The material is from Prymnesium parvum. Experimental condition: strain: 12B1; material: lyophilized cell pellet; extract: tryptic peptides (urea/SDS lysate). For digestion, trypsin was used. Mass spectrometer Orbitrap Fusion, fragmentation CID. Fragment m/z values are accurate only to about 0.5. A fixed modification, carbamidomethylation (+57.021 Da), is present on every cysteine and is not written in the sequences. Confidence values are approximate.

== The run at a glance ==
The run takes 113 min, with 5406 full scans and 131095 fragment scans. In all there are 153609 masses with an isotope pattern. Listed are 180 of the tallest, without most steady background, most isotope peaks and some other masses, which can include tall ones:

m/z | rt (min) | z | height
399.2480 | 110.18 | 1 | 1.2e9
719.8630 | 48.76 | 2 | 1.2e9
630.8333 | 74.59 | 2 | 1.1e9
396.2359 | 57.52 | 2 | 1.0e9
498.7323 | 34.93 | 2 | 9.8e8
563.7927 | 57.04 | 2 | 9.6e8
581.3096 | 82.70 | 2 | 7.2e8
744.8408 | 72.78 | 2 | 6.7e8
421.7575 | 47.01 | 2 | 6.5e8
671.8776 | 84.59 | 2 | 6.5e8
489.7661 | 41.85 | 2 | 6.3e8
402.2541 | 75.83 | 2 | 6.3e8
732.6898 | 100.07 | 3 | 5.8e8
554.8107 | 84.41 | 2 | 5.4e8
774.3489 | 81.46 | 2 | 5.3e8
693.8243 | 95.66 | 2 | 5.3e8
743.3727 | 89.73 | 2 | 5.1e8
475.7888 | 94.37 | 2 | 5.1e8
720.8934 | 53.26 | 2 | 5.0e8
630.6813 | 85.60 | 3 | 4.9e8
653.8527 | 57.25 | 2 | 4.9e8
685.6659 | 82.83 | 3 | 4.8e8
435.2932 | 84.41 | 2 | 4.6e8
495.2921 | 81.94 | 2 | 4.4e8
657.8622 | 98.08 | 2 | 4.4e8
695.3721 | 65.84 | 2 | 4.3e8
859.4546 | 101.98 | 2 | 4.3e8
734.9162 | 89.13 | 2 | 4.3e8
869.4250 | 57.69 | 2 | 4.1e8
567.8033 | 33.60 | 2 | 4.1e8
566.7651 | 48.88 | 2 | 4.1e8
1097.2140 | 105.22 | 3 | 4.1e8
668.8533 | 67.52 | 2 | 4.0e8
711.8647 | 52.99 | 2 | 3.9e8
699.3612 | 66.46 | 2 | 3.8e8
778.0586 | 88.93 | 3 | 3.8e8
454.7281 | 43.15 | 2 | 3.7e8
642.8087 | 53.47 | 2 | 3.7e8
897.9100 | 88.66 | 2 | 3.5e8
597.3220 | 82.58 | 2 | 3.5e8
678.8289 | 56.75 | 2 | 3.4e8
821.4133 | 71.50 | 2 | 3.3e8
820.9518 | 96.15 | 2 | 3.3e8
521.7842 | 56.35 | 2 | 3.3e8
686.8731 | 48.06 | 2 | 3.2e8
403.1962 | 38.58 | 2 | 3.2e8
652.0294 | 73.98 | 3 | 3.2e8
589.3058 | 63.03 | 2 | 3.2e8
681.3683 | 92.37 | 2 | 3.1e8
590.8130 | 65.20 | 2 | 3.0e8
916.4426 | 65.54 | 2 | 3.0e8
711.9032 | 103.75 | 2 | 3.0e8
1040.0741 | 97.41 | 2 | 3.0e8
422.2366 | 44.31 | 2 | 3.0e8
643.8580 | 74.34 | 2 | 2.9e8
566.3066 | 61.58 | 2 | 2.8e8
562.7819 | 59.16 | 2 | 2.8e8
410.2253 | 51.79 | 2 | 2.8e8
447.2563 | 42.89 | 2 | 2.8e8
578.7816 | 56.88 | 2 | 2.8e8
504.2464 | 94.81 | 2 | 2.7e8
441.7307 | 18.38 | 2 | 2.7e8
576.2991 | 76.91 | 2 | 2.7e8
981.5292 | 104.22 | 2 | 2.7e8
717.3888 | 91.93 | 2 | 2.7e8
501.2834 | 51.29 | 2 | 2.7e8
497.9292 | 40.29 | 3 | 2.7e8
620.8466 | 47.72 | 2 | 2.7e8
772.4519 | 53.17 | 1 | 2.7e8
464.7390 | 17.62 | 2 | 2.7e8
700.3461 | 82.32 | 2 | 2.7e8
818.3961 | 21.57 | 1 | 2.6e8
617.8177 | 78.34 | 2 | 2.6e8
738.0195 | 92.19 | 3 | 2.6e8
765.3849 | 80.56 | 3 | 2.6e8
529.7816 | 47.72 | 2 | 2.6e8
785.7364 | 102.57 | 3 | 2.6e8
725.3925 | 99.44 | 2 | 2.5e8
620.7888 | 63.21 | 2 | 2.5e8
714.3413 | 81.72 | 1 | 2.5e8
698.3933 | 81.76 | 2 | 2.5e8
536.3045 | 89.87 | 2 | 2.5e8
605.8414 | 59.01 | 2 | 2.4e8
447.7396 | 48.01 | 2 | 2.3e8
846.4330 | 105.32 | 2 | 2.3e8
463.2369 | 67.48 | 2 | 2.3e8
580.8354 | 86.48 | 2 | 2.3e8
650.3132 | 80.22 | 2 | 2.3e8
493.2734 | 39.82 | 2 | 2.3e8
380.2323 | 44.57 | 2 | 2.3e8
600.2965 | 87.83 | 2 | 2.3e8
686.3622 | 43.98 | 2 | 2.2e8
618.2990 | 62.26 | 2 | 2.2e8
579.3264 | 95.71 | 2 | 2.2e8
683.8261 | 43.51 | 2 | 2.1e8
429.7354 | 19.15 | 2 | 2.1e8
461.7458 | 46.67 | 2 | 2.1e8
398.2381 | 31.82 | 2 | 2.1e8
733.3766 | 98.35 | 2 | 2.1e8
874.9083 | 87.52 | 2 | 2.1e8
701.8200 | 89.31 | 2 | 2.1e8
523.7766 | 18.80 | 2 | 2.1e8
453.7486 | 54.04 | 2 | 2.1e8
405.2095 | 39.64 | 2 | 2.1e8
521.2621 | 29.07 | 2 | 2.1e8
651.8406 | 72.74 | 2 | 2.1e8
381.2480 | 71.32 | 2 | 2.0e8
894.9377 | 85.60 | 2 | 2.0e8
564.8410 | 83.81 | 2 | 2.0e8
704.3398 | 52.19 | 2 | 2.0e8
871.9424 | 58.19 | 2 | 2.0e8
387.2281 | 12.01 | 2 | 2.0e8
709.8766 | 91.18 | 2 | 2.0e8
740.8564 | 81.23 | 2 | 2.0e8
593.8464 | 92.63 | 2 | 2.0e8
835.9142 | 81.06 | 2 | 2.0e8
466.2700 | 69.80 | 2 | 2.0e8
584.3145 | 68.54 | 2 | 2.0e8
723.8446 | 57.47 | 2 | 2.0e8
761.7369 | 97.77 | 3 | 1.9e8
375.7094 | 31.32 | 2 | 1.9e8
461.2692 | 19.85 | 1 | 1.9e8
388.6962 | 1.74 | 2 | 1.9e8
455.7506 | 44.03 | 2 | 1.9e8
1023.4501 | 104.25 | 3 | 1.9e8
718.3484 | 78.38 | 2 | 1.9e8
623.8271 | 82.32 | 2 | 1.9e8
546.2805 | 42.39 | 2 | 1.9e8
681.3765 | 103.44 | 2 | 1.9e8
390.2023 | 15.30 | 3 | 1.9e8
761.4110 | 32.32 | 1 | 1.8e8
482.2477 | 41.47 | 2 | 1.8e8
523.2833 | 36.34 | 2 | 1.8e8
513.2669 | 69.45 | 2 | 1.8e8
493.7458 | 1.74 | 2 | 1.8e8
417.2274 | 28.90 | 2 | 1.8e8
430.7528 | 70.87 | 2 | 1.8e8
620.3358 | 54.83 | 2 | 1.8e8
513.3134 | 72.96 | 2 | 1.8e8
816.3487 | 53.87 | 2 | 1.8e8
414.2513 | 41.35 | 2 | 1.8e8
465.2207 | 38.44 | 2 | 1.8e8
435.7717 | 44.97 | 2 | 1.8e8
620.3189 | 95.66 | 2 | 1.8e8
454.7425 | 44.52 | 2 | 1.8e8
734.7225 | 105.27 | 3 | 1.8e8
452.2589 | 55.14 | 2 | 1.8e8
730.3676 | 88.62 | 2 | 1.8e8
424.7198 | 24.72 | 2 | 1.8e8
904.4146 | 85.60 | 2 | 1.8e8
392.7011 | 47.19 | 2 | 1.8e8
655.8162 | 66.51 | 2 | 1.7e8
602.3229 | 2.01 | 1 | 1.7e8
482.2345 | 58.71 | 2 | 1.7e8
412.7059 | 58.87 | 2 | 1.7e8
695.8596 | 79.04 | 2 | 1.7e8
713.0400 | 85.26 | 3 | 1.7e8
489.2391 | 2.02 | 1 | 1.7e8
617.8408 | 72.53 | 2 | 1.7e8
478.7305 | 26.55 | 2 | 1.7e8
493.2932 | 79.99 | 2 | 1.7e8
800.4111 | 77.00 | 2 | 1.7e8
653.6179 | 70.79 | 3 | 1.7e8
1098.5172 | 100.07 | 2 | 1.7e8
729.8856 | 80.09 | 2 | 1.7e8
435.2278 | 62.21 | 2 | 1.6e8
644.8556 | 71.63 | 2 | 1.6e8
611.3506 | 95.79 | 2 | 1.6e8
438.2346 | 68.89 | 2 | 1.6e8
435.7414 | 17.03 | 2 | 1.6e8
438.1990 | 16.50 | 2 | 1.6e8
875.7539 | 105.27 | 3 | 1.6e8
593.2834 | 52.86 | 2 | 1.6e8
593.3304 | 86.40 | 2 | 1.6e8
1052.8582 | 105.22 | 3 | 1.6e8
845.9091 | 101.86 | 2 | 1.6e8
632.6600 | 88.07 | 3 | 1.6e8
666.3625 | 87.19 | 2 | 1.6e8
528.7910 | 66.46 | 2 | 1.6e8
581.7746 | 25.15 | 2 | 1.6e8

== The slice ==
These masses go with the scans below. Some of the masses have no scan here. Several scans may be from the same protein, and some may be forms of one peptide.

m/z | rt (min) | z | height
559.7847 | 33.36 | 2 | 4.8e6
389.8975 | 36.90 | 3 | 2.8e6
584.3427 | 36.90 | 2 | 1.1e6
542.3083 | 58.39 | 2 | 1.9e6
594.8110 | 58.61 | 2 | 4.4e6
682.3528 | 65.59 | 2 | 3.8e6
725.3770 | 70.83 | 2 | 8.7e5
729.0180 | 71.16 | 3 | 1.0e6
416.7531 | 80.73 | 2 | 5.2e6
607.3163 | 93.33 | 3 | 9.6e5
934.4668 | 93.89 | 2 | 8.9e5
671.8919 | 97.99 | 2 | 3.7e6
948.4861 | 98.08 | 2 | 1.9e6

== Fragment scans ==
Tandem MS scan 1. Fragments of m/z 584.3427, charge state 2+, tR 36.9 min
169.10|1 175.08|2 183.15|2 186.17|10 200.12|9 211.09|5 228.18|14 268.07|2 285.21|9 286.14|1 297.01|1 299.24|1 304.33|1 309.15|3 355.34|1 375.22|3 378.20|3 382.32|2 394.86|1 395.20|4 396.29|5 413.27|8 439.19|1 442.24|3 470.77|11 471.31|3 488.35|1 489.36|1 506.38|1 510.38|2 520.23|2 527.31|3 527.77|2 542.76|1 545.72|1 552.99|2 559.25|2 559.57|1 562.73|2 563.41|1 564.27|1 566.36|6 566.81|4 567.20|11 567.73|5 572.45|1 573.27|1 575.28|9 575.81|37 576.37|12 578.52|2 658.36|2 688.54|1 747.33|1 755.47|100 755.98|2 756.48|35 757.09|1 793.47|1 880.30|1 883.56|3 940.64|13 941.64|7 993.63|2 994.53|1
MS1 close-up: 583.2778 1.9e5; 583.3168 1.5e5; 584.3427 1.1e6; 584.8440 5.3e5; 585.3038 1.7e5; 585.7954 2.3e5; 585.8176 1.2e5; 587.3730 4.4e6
Possible identities: {"NLGKPVALAER": "very high"}
Protein: Imidazole glycerol phosphate synthase hisHF (AB1Y20_005915, A0AB34J075)
Ions assigned: 200.12 -> a2 | 211.09 -> b2-NH3 | 228.18 -> b2 | 285.21 -> b3 | 375.22 -> y3 | 378.20 -> y7²⁺ | 395.20 -> b4-H2O | 396.29 -> b4-NH3 | 413.27 -> b4 | 442.24 -> y8²⁺ | 470.77 -> y9²⁺ | 471.31 -> y4-NH3 | 527.31 -> y10²⁺ | 559.25 -> y5 | 575.81 -> precursor-H2O²⁺ | 755.47 -> y7 | 883.56 -> y8 | 940.64 -> y9 | 941.64 -> y9+i | 993.63 -> b10 | 994.53 -> b10+i

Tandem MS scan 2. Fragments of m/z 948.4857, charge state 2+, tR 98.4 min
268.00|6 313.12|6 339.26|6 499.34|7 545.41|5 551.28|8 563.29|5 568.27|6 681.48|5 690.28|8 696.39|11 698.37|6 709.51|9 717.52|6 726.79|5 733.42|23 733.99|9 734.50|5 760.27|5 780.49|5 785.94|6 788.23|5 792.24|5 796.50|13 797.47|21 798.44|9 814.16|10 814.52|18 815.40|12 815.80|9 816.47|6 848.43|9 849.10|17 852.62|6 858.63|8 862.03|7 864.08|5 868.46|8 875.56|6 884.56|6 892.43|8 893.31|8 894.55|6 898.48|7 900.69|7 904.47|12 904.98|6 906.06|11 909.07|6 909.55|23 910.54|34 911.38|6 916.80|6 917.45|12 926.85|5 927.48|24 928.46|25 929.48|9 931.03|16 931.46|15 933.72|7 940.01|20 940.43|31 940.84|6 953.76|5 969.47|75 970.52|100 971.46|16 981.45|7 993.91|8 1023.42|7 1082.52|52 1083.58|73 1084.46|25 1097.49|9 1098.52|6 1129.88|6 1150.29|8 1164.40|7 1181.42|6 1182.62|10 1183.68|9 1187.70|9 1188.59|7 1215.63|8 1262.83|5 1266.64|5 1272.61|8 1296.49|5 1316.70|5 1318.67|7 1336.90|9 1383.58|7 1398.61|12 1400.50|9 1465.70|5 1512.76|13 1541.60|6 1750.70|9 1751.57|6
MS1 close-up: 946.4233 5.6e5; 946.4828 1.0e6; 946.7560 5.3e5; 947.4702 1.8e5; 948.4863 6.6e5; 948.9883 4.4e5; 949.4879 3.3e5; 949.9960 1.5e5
Possible identities: {"LATVESNVLPYFEQSAK": "high"}
Protein: RNA helicase (AB1Y20_015762, A0AB34K3W6)
Ions assigned: 698.37 -> b7-NH3 | 709.51 -> y6 | 796.50 -> b8-H2O | 797.47 -> b8-NH3 | 798.44 -> b8-NH3+i | 814.52 -> b8 | 815.40 -> b8+i | 892.43 -> y16²⁺ | 909.55 -> b9-H2O | 910.54 -> b9-NH3 | 911.38 -> b9-NH3+i | 927.48 -> b9 | 940.43 -> precursor-NH3²⁺ | 969.47 -> y8 | 1082.52 -> y9 | 1187.70 -> b11 | 1188.59 -> b11+i | 1316.70 -> b12-H2O

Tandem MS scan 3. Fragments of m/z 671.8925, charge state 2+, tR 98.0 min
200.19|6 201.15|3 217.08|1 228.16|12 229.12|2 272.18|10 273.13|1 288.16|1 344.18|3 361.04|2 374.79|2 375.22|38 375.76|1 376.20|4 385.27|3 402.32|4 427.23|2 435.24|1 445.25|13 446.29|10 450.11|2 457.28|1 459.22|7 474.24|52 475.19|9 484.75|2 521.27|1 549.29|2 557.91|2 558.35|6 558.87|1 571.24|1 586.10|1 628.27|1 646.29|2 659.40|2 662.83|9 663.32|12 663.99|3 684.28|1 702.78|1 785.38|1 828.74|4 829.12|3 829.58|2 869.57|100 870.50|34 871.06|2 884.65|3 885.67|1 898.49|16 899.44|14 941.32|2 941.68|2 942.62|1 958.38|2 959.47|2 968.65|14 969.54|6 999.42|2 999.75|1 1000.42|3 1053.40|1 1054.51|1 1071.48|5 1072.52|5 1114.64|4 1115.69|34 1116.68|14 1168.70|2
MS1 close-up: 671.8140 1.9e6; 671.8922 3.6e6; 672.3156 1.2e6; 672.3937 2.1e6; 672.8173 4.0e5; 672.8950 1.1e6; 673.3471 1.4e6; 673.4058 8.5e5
Possible identities: {"NIFVPLTVGGGIR": "very high"}
Protein: Imidazole glycerol phosphate synthase hisHF (AB1Y20_005915, A0AB34J075)
Ions assigned: 200.19 -> a2 | 228.16 -> b2 | 375.22 -> b3 | 385.27 -> y4-NH3 | 402.32 -> y4 | 459.22 -> y5 | 474.24 -> b4 | 475.19 -> b4+i | 662.83 -> precursor-H2O²⁺ | 869.57 -> y9 | 870.50 -> y9+i | 884.65 -> b8 | 885.67 -> b8+i | 968.65 -> y10 | 969.54 -> y10+i | 1115.69 -> y11 | 1116.68 -> y11+i

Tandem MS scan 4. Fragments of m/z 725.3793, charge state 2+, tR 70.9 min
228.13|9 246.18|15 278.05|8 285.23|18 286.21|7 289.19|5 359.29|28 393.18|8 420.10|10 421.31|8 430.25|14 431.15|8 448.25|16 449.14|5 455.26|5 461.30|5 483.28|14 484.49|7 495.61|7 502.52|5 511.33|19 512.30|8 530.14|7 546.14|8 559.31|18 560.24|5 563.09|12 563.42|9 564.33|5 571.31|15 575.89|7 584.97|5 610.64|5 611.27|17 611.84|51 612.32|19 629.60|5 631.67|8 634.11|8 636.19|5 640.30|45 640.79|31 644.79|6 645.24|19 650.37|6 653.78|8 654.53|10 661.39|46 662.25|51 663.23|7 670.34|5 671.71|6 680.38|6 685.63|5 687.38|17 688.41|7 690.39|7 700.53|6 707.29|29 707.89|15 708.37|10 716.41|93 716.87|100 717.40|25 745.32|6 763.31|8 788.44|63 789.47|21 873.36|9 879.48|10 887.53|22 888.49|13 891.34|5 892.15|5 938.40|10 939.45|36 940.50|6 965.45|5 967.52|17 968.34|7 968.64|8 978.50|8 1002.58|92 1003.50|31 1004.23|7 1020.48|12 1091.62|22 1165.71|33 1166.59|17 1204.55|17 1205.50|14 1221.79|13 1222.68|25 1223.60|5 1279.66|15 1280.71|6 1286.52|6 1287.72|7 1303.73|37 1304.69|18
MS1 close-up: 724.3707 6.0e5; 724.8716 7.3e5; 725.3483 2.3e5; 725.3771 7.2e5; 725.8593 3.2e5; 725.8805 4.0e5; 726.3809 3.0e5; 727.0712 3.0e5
Possible identities: {"AVNYDVTQEALVK": "very high"}
Protein: Phosducin domain-containing protein (AB1Y20_021293, A0AB34JL43)
Ions assigned: 228.13 -> y2-H2O | 246.18 -> y2 | 285.23 -> b3 | 359.29 -> y3 | 430.25 -> y4 or b4-H2O | 448.25 -> b4 | 449.14 -> b4+i | 546.14 -> b5-NH3 | 559.31 -> y5 | 560.24 -> y5+i | 563.09 -> b5 | 640.30 -> y11²⁺ | 645.24 -> b6-NH3 | 662.25 -> b6 | 663.23 -> b6+i | 670.34 -> y6-NH3 | 687.38 -> y6 | 688.41 -> y6+i | 716.87 -> precursor-H2O²⁺ | 745.32 -> b7-H2O | 763.31 -> b7 | 788.44 -> y7 | 789.47 -> y7+i | 873.36 -> b8-H2O | 887.53 -> y8 | 888.49 -> y8+i | 891.34 -> b8 | 1002.58 -> y9 | 1003.50 -> y9+i | 1020.48 -> b9 | 1091.62 -> b10 | 1165.71 -> y10 | 1166.59 -> y10+i | 1204.55 -> b11 | 1205.50 -> b11+i | 1279.66 -> y11 | 1280.71 -> y11+i | 1286.52 -> b12-NH3 | 1303.73 -> b12 | 1304.69 -> b12+i

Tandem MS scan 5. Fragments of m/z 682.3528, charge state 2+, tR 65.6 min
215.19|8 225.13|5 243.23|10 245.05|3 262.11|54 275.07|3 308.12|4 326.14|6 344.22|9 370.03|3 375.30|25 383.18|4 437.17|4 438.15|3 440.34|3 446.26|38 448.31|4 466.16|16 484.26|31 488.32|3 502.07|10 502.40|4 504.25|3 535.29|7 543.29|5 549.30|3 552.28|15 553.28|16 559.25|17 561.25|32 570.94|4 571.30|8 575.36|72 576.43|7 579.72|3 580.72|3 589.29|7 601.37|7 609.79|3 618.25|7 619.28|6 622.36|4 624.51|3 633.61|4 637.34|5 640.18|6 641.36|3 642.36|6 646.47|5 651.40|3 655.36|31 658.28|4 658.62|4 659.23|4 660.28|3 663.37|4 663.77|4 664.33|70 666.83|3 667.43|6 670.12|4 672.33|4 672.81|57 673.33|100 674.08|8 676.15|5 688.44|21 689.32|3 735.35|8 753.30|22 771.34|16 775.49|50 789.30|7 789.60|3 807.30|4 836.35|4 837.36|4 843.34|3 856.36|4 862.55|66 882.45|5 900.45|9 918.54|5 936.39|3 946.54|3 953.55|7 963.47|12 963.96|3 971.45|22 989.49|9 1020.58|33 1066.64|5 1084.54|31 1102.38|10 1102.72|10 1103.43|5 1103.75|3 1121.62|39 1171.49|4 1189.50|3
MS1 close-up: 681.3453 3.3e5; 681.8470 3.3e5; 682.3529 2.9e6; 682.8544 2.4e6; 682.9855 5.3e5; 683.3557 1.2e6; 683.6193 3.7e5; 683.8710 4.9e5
Possible identities: {"ELTGTSSIEAISR": "very high"}
Protein: Imidazole glycerol phosphate synthase hisHF (AB1Y20_005915, A0AB34J075)
Ions assigned: 215.19 -> a2 | 225.13 -> b2-H2O | 243.23 -> b2 | 262.11 -> y2 | 326.14 -> b3-H2O | 344.22 -> b3 | 375.30 -> y3 | 383.18 -> b4-H2O | 446.26 -> y4 | 484.26 -> b5-H2O | 561.25 -> y11²⁺ | 571.30 -> b6-H2O | 575.36 -> y5 | 576.43 -> y5+i | 589.29 -> b6 | 658.28 -> b7-H2O | 673.33 -> precursor-H2O²⁺ | 688.44 -> y6 | 689.32 -> y6+i | 771.34 -> b8-H2O | 775.49 -> y7 | 862.55 -> y8 | 900.45 -> b9-H2O | 918.54 -> b9 | 946.54 -> y9-NH3 | 963.47 -> y9 | 971.45 -> b10-H2O | 989.49 -> b10 | 1020.58 -> y10 | 1084.54 -> b11-H2O | 1102.72 -> b11 | 1121.62 -> y11

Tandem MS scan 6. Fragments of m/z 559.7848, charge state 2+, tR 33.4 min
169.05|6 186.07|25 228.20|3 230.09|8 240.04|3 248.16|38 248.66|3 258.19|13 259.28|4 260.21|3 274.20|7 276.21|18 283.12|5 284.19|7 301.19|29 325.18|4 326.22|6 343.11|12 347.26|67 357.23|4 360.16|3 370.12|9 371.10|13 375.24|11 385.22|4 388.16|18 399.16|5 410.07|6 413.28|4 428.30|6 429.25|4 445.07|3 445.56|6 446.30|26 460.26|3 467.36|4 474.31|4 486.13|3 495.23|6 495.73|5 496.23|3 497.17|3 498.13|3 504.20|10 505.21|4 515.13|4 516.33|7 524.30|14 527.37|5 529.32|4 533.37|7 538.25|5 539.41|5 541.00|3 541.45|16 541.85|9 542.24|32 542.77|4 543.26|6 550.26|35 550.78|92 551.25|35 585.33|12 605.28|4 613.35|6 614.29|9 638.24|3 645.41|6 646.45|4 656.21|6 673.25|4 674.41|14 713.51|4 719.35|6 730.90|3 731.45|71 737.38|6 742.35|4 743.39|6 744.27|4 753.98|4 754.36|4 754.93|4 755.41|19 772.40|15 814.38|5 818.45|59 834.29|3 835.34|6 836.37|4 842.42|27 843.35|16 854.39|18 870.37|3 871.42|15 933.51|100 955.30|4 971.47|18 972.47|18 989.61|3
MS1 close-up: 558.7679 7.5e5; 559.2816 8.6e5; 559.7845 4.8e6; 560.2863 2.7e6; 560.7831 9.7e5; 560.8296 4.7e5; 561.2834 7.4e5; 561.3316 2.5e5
Possible identities: {"ANDSGDLVVTK": "very high"}
Protein: Imidazole glycerol phosphate synthase hisHF (AB1Y20_005915, A0AB34J075)
Ions assigned: 169.05 -> b2-NH3 | 186.07 -> b2 | 248.16 -> y2 | 283.12 -> b3-H2O | 284.19 -> b3-NH3 | 301.19 -> b3 | 347.26 -> y3 | 360.16 -> a4 | 370.12 -> b4-H2O | 371.10 -> b4-NH3 | 388.16 -> b4 | 428.30 -> y4-H2O | 446.30 -> y4 | 524.30 -> y10²⁺ | 541.45 -> y5-H2O | 542.24 -> b6-H2O | 550.78 -> precursor-H2O²⁺ | 656.21 -> b7-NH3 | 673.25 -> b7 | 674.41 -> y6 | 713.51 -> y7-H2O | 731.45 -> y7 | 754.36 -> b8-H2O | 755.41 -> b8-NH3 | 772.40 -> b8 | 818.45 -> y8 | 854.39 -> b9-NH3 | 871.42 -> b9 | 933.51 -> y9

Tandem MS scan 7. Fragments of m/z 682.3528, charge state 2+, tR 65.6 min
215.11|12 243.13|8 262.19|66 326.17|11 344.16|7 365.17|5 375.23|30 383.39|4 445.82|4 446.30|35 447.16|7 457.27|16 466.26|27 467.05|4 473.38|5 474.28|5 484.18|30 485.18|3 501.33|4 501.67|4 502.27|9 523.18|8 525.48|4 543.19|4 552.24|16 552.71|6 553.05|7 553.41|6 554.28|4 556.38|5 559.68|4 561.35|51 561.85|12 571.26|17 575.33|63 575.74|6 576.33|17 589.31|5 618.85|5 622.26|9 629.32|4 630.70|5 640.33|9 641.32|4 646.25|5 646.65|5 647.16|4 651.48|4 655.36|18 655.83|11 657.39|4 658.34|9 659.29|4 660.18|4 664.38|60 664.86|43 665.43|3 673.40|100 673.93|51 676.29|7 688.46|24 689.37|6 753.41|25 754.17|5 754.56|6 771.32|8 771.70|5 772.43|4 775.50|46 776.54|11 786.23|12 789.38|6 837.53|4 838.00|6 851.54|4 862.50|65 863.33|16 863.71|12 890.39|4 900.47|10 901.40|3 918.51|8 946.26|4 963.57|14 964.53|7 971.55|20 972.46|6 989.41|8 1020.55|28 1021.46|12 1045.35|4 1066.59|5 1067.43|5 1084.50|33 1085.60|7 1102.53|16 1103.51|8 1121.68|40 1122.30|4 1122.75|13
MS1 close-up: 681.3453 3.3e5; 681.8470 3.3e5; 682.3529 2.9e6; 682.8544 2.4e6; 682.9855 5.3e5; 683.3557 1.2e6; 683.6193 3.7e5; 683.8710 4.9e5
The same precursor as scan 5 and at about the same time. Shared peaks include scan 5's y5, y6, y7, y8, y9, y10, y11 and y11²⁺.
Possible identities: {"ELTGTSSIEAISR": "very high"}
Protein: Imidazole glycerol phosphate synthase hisHF (AB1Y20_005915, A0AB34J075)
Ions assigned: 215.11 -> a2 | 243.13 -> b2 | 262.19 -> y2 | 326.17 -> b3-H2O | 344.16 -> b3 | 375.23 -> y3 | 446.30 -> y4 | 447.16 -> y4+i | 474.28 -> a5 | 484.18 -> b5-H2O | 485.18 -> b5-H2O+i | 502.27 -> b5 | 561.35 -> y11²⁺ | 571.26 -> b6-H2O | 575.33 -> y5 | 589.31 -> b6 | 658.34 -> b7-H2O | 659.29 -> b7-H2O+i | 673.40 -> precursor-H2O²⁺ | 676.29 -> b7 | 688.46 -> y6 | 689.37 -> y6+i | 771.32 -> b8-H2O | 775.50 -> y7 | 776.54 -> y7+i | 789.38 -> b8 | 862.50 -> y8 | 863.33 -> y8+i | 900.47 -> b9-H2O | 901.40 -> b9-H2O+i | 918.51 -> b9 | 963.57 -> y9 | 964.53 -> y9+i | 971.55 -> b10-H2O | 972.46 -> b10-H2O+i | 989.41 -> b10 | 1020.55 -> y10 | 1021.46 -> y10+i | 1084.50 -> b11-H2O | 1085.60 -> b11-H2O+i | 1102.53 -> b11 | 1103.51 -> b11+i | 1121.68 -> y11

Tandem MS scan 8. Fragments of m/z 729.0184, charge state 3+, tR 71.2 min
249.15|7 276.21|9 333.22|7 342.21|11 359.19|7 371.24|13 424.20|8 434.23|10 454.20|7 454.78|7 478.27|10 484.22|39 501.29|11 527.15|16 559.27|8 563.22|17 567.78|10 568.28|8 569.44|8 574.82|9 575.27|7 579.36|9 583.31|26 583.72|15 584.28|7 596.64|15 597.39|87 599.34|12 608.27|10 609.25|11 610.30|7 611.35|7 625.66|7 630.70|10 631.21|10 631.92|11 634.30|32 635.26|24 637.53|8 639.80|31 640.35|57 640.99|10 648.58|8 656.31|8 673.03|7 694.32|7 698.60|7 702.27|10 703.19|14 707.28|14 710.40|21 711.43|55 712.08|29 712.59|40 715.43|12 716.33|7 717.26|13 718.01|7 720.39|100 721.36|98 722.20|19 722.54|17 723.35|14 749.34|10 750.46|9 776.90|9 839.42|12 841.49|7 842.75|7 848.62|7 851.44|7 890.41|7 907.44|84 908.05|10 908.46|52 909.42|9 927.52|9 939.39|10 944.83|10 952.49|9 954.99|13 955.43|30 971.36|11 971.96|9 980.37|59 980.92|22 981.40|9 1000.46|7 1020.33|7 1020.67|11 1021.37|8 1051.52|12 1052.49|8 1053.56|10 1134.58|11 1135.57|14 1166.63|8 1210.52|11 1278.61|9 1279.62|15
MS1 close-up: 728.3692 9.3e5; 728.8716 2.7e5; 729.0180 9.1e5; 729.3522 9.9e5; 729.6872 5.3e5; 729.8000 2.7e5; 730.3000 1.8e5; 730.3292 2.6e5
Possible identities: {"LIASGSHDGNVNLWSAETGEK": "very high"}
Protein: Uncharacterized protein (AB1Y20_020642, A0AB34JXG5)
Ions assigned: 276.21 -> y2 | 333.22 -> y3 | 424.20 -> b5-H2O | 434.23 -> y4 | 454.20 -> y8²⁺ | 563.22 -> y5 | 567.78 -> y10²⁺ | 583.31 -> b12²⁺ | 634.30 -> y6 | 639.80 -> b13²⁺ | 703.19 -> y13²⁺ or y7-H2O | 890.41 -> y8-NH3 | 907.44 -> y8 | 944.83 -> y18²⁺ | 952.49 -> b10 | 955.43 -> b19²⁺ | 980.37 -> y19²⁺ | 1051.52 -> b11 | 1052.49 -> b11+i | 1134.58 -> y10 | 1278.61 -> b13

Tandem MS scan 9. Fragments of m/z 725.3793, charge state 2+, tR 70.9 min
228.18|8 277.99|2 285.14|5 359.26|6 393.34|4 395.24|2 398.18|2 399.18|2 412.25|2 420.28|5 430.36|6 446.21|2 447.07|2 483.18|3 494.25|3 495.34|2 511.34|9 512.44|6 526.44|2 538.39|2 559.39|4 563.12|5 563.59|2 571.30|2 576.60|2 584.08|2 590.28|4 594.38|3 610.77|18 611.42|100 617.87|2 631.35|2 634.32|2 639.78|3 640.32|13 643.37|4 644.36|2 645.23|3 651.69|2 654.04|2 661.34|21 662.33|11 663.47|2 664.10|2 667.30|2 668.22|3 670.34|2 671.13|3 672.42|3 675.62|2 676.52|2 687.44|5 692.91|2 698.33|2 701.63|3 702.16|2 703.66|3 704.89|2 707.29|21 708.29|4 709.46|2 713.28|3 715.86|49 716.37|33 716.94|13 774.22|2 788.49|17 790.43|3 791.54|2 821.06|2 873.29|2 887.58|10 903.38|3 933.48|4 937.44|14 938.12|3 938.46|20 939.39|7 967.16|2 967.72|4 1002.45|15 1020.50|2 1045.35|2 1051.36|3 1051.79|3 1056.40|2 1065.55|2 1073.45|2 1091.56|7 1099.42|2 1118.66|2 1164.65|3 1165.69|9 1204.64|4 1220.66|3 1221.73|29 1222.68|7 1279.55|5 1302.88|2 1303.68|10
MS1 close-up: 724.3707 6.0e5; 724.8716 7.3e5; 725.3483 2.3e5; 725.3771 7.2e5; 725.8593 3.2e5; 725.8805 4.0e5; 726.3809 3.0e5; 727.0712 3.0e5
The same precursor as scan 4 and at about the same time. Shared peaks include that scan's b12, y3, y5, y6, y7, y8, y10 and y11²⁺.
Possible identities: {"AVNYDVTQEALVK": "very high"}
Protein: Phosducin domain-containing protein (AB1Y20_021293, A0AB34JL43)
Ions assigned: 228.18 -> y2-H2O | 285.14 -> b3 | 359.26 -> y3 | 420.28 -> a4 | 430.36 -> y4 | 559.39 -> y5 | 634.32 -> a6 | 640.32 -> y11²⁺ | 645.23 -> b6-NH3 | 687.44 -> y6 | 716.37 -> precursor-H2O²⁺ | 788.49 -> y7 | 887.58 -> y8 | 1002.45 -> b9-H2O or y9 | 1020.50 -> b9 | 1073.45 -> b10-H2O | 1091.56 -> b10 | 1165.69 -> y10 | 1204.64 -> b11 | 1303.68 -> b12

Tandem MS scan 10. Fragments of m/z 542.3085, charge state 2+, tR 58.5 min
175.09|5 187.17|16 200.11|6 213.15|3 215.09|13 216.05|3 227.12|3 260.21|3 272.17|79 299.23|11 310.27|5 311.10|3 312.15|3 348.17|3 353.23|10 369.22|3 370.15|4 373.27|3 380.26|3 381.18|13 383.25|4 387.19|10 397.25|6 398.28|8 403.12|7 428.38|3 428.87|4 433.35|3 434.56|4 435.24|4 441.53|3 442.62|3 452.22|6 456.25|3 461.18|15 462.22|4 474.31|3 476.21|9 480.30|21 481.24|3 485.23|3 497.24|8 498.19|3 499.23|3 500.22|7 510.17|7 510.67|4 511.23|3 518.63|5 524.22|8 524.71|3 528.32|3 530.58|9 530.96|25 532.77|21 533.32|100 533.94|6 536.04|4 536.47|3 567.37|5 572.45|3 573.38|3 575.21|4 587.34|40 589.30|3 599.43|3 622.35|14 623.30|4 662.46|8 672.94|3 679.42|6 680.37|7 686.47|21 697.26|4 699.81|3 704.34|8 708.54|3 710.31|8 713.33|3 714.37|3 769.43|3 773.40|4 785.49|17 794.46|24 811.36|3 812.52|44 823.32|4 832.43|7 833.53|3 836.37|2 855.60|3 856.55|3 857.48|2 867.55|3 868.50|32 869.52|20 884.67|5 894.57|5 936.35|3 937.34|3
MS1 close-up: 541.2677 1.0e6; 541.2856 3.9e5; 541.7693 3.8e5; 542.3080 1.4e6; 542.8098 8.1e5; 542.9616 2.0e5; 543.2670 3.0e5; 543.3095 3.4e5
Possible identities: {"QAVVVSIDPR": "very high"}
Protein: Imidazole glycerol phosphate synthase hisHF (AB1Y20_005915, A0AB34J075)
Ions assigned: 175.09 -> y1 | 200.11 -> b2 | 272.17 -> y2 | 299.23 -> b3 | 369.22 -> y3-H2O | 380.26 -> b4-H2O | 381.18 -> b4-NH3 | 387.19 -> y3 | 398.28 -> b4 | 480.30 -> b5-NH3 | 481.24 -> b5-NH3+i | 500.22 -> y4 | 533.32 -> precursor-H2O²⁺ | 567.37 -> b6-NH3 | 587.34 -> y5 | 679.42 -> b7-H2O | 686.47 -> y6 | 785.49 -> y7 | 794.46 -> b8-H2O | 812.52 -> b8 | 867.55 -> y8-NH3

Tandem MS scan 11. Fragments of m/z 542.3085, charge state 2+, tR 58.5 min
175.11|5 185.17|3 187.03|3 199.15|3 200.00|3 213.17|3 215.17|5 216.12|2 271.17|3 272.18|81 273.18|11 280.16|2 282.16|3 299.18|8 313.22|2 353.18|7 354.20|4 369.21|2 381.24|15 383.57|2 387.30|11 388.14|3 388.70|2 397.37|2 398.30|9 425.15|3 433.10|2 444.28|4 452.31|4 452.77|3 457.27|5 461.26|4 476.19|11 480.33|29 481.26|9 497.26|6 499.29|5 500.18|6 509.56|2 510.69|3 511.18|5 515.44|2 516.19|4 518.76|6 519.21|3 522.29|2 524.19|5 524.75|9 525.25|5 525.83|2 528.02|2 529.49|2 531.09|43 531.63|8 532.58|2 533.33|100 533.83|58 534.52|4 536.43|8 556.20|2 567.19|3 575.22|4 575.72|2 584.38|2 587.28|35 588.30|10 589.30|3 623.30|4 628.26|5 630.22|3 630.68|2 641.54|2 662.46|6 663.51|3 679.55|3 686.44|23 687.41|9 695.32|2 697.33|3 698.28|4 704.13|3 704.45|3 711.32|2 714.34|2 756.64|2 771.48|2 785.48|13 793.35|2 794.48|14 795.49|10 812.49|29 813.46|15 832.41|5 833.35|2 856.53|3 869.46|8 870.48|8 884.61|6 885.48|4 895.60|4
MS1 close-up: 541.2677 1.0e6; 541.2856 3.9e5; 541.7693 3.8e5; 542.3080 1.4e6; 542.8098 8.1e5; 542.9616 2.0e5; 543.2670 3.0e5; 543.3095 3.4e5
The same precursor as scan 10 and at about the same time. Shared peaks include that scan's b4, b8, y1, y2, y3, y5, y6 and y7.
Possible identities: {"QAVVVSIDPR": "very high"}
Protein: Imidazole glycerol phosphate synthase hisHF (AB1Y20_005915, A0AB34J075)
Ions assigned: 175.11 -> y1 | 271.17 -> a3 | 272.18 -> y2 | 282.16 -> b3-NH3 | 299.18 -> b3 | 369.21 -> y3-H2O | 381.24 -> b4-NH3 | 387.30 -> y3 | 388.14 -> y3+i | 398.30 -> b4 | 480.33 -> b5-NH3 | 481.26 -> b5-NH3+i | 497.26 -> b5 | 533.33 -> precursor-H2O²⁺ | 584.38 -> b6 | 587.28 -> y5 | 588.30 -> y5+i | 686.44 -> y6 | 687.41 -> y6+i | 785.48 -> y7 | 794.48 -> b8-H2O | 812.49 -> b8 | 813.46 -> b8+i | 884.61 -> y8 | 885.48 -> y8+i

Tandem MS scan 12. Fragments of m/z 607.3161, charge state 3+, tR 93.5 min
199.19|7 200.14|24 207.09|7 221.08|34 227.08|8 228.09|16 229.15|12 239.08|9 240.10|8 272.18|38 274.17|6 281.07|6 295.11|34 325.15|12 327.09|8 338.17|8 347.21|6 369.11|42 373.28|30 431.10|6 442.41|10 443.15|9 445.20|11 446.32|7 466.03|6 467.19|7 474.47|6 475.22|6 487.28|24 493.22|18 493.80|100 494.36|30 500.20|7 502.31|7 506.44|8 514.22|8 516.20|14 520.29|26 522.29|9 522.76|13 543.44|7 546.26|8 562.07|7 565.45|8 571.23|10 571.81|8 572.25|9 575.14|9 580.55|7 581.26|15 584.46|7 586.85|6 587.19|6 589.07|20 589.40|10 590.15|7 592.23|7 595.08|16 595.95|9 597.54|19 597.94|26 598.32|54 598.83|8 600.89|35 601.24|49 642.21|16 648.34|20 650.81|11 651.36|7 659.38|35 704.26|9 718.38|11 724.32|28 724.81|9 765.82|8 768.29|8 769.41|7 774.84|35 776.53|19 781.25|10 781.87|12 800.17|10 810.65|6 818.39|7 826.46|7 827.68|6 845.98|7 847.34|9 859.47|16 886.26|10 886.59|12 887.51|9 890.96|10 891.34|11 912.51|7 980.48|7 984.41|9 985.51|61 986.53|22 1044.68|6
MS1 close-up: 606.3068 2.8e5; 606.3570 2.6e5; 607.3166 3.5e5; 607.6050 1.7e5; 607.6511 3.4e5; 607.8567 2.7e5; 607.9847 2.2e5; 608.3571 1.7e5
Possible identities: {"FAQQAITNVAQQFTPR": "very high"}
Protein: Band 7 domain-containing protein (AB1Y20_005164, A0AB34J6G4)
Ions assigned: 272.18 -> y2 | 347.21 -> b3 | 373.28 -> y3 | 475.22 -> b4 | 487.28 -> b9²⁺ | 502.31 -> y4-H2O | 520.29 -> y4 | 522.76 -> b10²⁺ | 546.26 -> b5 | 581.26 -> y10²⁺ | 586.85 -> b11²⁺ | 601.24 -> precursor-H2O³⁺ | 648.34 -> y5 | 650.81 -> b12²⁺ | 659.38 -> b6 | 724.32 -> b13²⁺ | 774.84 -> b14²⁺ | 776.53 -> y6 | 847.34 -> y7 | 1044.68 -> b10

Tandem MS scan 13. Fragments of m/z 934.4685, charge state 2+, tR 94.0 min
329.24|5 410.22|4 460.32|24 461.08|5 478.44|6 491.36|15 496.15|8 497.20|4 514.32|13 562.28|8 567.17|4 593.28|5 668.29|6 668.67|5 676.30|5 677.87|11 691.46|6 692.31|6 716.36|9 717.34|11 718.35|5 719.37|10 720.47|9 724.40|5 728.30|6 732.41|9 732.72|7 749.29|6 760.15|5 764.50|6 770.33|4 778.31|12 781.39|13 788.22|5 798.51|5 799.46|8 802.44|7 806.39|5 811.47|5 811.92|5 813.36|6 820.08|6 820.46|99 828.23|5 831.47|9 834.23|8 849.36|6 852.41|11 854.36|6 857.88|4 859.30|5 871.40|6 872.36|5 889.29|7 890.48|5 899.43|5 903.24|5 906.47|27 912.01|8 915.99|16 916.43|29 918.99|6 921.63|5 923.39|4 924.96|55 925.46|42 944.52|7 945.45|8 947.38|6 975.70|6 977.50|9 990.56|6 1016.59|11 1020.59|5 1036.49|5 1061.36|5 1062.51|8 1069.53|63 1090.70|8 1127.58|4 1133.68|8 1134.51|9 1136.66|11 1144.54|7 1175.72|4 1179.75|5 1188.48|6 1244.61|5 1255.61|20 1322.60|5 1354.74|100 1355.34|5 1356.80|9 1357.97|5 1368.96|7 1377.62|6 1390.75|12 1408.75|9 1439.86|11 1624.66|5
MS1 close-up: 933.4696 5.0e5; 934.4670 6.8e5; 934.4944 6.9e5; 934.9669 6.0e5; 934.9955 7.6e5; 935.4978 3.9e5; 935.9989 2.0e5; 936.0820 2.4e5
Possible identities: {"TLADVISVYGASEAGGTTR": "high", "TLADIVSVYGASEAGGTTR": "very low"}
Protein: RNA helicase (AB1Y20_015762, A0AB34K3W6)
Ions assigned (best match): 491.36 -> y5 | 562.28 -> y6 | 691.46 -> y7 | 778.31 -> y8 | 781.39 -> b8-H2O | 799.46 -> b8 | 831.47 -> y9-H2O | 849.36 -> y9 | 906.47 -> y10 | 925.46 -> precursor-H2O²⁺ | 944.52 -> b9-H2O | 1069.53 -> y11 | 1090.70 -> b11 | 1255.61 -> y13

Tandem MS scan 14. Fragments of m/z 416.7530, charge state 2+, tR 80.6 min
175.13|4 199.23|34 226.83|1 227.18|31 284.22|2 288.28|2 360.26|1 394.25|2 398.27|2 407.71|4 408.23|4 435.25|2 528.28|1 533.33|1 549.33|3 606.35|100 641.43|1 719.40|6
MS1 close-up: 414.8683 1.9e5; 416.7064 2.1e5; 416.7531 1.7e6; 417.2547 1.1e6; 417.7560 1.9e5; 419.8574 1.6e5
Possible identities: {"LLGNFLR": "very high"}
Protein: Imidazole glycerol phosphate synthase hisHF (AB1Y20_005915, A0AB34J075)
Ions assigned: 175.13 -> y1 | 199.23 -> a2 | 227.18 -> b2 | 284.22 -> b3 | 288.28 -> y2 | 398.27 -> b4 | 407.71 -> precursor-H2O²⁺ | 435.25 -> y3 | 528.28 -> b5-NH3 | 549.33 -> y4 | 606.35 -> y5 | 719.40 -> y6

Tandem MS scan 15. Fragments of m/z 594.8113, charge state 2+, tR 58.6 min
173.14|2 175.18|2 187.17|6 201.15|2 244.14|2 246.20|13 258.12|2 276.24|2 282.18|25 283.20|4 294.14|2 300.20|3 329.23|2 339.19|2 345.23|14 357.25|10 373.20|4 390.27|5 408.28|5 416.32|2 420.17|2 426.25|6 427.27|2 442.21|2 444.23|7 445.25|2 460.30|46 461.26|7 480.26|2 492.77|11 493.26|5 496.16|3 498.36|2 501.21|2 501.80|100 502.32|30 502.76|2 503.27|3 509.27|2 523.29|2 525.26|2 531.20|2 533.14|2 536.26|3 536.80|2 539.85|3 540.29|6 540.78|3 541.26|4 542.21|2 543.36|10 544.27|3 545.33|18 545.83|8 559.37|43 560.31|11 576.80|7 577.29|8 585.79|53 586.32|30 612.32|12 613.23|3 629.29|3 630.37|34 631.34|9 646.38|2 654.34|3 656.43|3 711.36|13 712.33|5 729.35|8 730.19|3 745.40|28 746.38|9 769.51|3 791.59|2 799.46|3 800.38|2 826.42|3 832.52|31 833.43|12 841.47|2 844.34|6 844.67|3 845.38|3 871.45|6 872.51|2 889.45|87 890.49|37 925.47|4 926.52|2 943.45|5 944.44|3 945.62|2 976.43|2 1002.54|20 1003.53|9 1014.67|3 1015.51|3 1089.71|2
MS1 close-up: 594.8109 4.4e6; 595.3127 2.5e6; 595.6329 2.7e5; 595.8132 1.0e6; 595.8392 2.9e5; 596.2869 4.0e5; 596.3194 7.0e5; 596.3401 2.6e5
Possible identities: {"VSIGSDAVDVAR": "very high"}
Protein: Imidazole glycerol phosphate synthase hisHF (AB1Y20_005915, A0AB34J075)
Ions assigned: 175.18 -> y1 | 187.17 -> b2 | 246.20 -> y2 | 282.18 -> b3-H2O | 300.20 -> b3 | 329.23 -> a4 | 339.19 -> b4-H2O | 345.23 -> y3 | 357.25 -> b4 | 373.20 -> y7²⁺ | 416.32 -> a5 | 426.25 -> b5-H2O | 427.27 -> b5-H2O+i | 444.23 -> b5 | 445.25 -> b5+i | 460.30 -> y4 | 461.26 -> y4+i | 492.77 -> y10-H2O²⁺ | 501.80 -> y10²⁺ | 545.33 -> y11²⁺ | 559.37 -> y5 | 560.31 -> y5+i | 585.79 -> precursor-H2O²⁺ | 612.32 -> b7-H2O | 613.23 -> b7-H2O+i | 630.37 -> y6 | 631.34 -> y6+i | 711.36 -> b8-H2O | 712.33 -> b8-H2O+i | 729.35 -> b8 | 730.19 -> b8+i | 745.40 -> y7 | 746.38 -> y7+i | 826.42 -> b9-H2O | 832.52 -> y8 | 833.43 -> y8+i | 844.34 -> b9 | 871.45 -> y9-H2O | 889.45 -> y9 | 890.49 -> y9+i | 925.47 -> b10-H2O | 943.45 -> b10 | 944.44 -> b10+i | 1002.54 -> y10 | 1003.53 -> y10+i | 1014.67 -> b11

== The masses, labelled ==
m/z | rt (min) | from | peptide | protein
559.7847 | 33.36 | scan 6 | ANDSGDLVVTK | Imidazole glycerol phosphate synthase hisHF (A0AB34J075)
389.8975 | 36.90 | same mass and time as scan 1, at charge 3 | NLGKPVALAER | Imidazole glycerol phosphate synthase hisHF (A0AB34J075)
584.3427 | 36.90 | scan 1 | NLGKPVALAER | Imidazole glycerol phosphate synthase hisHF (A0AB34J075)
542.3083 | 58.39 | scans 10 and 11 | QAVVVSIDPR | Imidazole glycerol phosphate synthase hisHF (A0AB34J075)
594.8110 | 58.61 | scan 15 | VSIGSDAVDVAR | Imidazole glycerol phosphate synthase hisHF (A0AB34J075)
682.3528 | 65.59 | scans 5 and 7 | ELTGTSSIEAISR | Imidazole glycerol phosphate synthase hisHF (A0AB34J075)
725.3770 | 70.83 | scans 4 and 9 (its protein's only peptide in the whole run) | AVNYDVTQEALVK | Phosducin domain-containing protein (A0AB34JL43) (rests on one peptide)
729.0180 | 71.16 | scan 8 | LIASGSHDGNVNLWSAETGEK | Uncharacterized protein (A0AB34JXG5)
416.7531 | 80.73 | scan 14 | LLGNFLR | Imidazole glycerol phosphate synthase hisHF (A0AB34J075)
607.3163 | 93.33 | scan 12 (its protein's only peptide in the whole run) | FAQQAITNVAQQFTPR | Band 7 domain-containing protein (A0AB34J6G4) (rests on one peptide)
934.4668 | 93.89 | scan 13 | TLADVISVYGASEAGGTTR | RNA helicase (A0AB34K3W6)
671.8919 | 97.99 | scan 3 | NIFVPLTVGGGIR | Imidazole glycerol phosphate synthase hisHF (A0AB34J075)
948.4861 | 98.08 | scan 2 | LATVESNVLPYFEQSAK | RNA helicase (A0AB34K3W6)

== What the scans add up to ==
- Scans 1, 3, 5, 6, 7, 10, 11, 14 and 15: 7 peptides of Imidazole glycerol phosphate synthase hisHF (AB1Y20_005915, A0AB34J075). These scans cover residues 197-203, 242-252, 269-279, 316-328, 355-366, 373-385 and 390-399 of its 547 residues.
- Scans 2 and 13: 2 peptides of RNA helicase (AB1Y20_015762, A0AB34K3W6). These scans cover residues 388-406 and 550-566 of its 771 residues.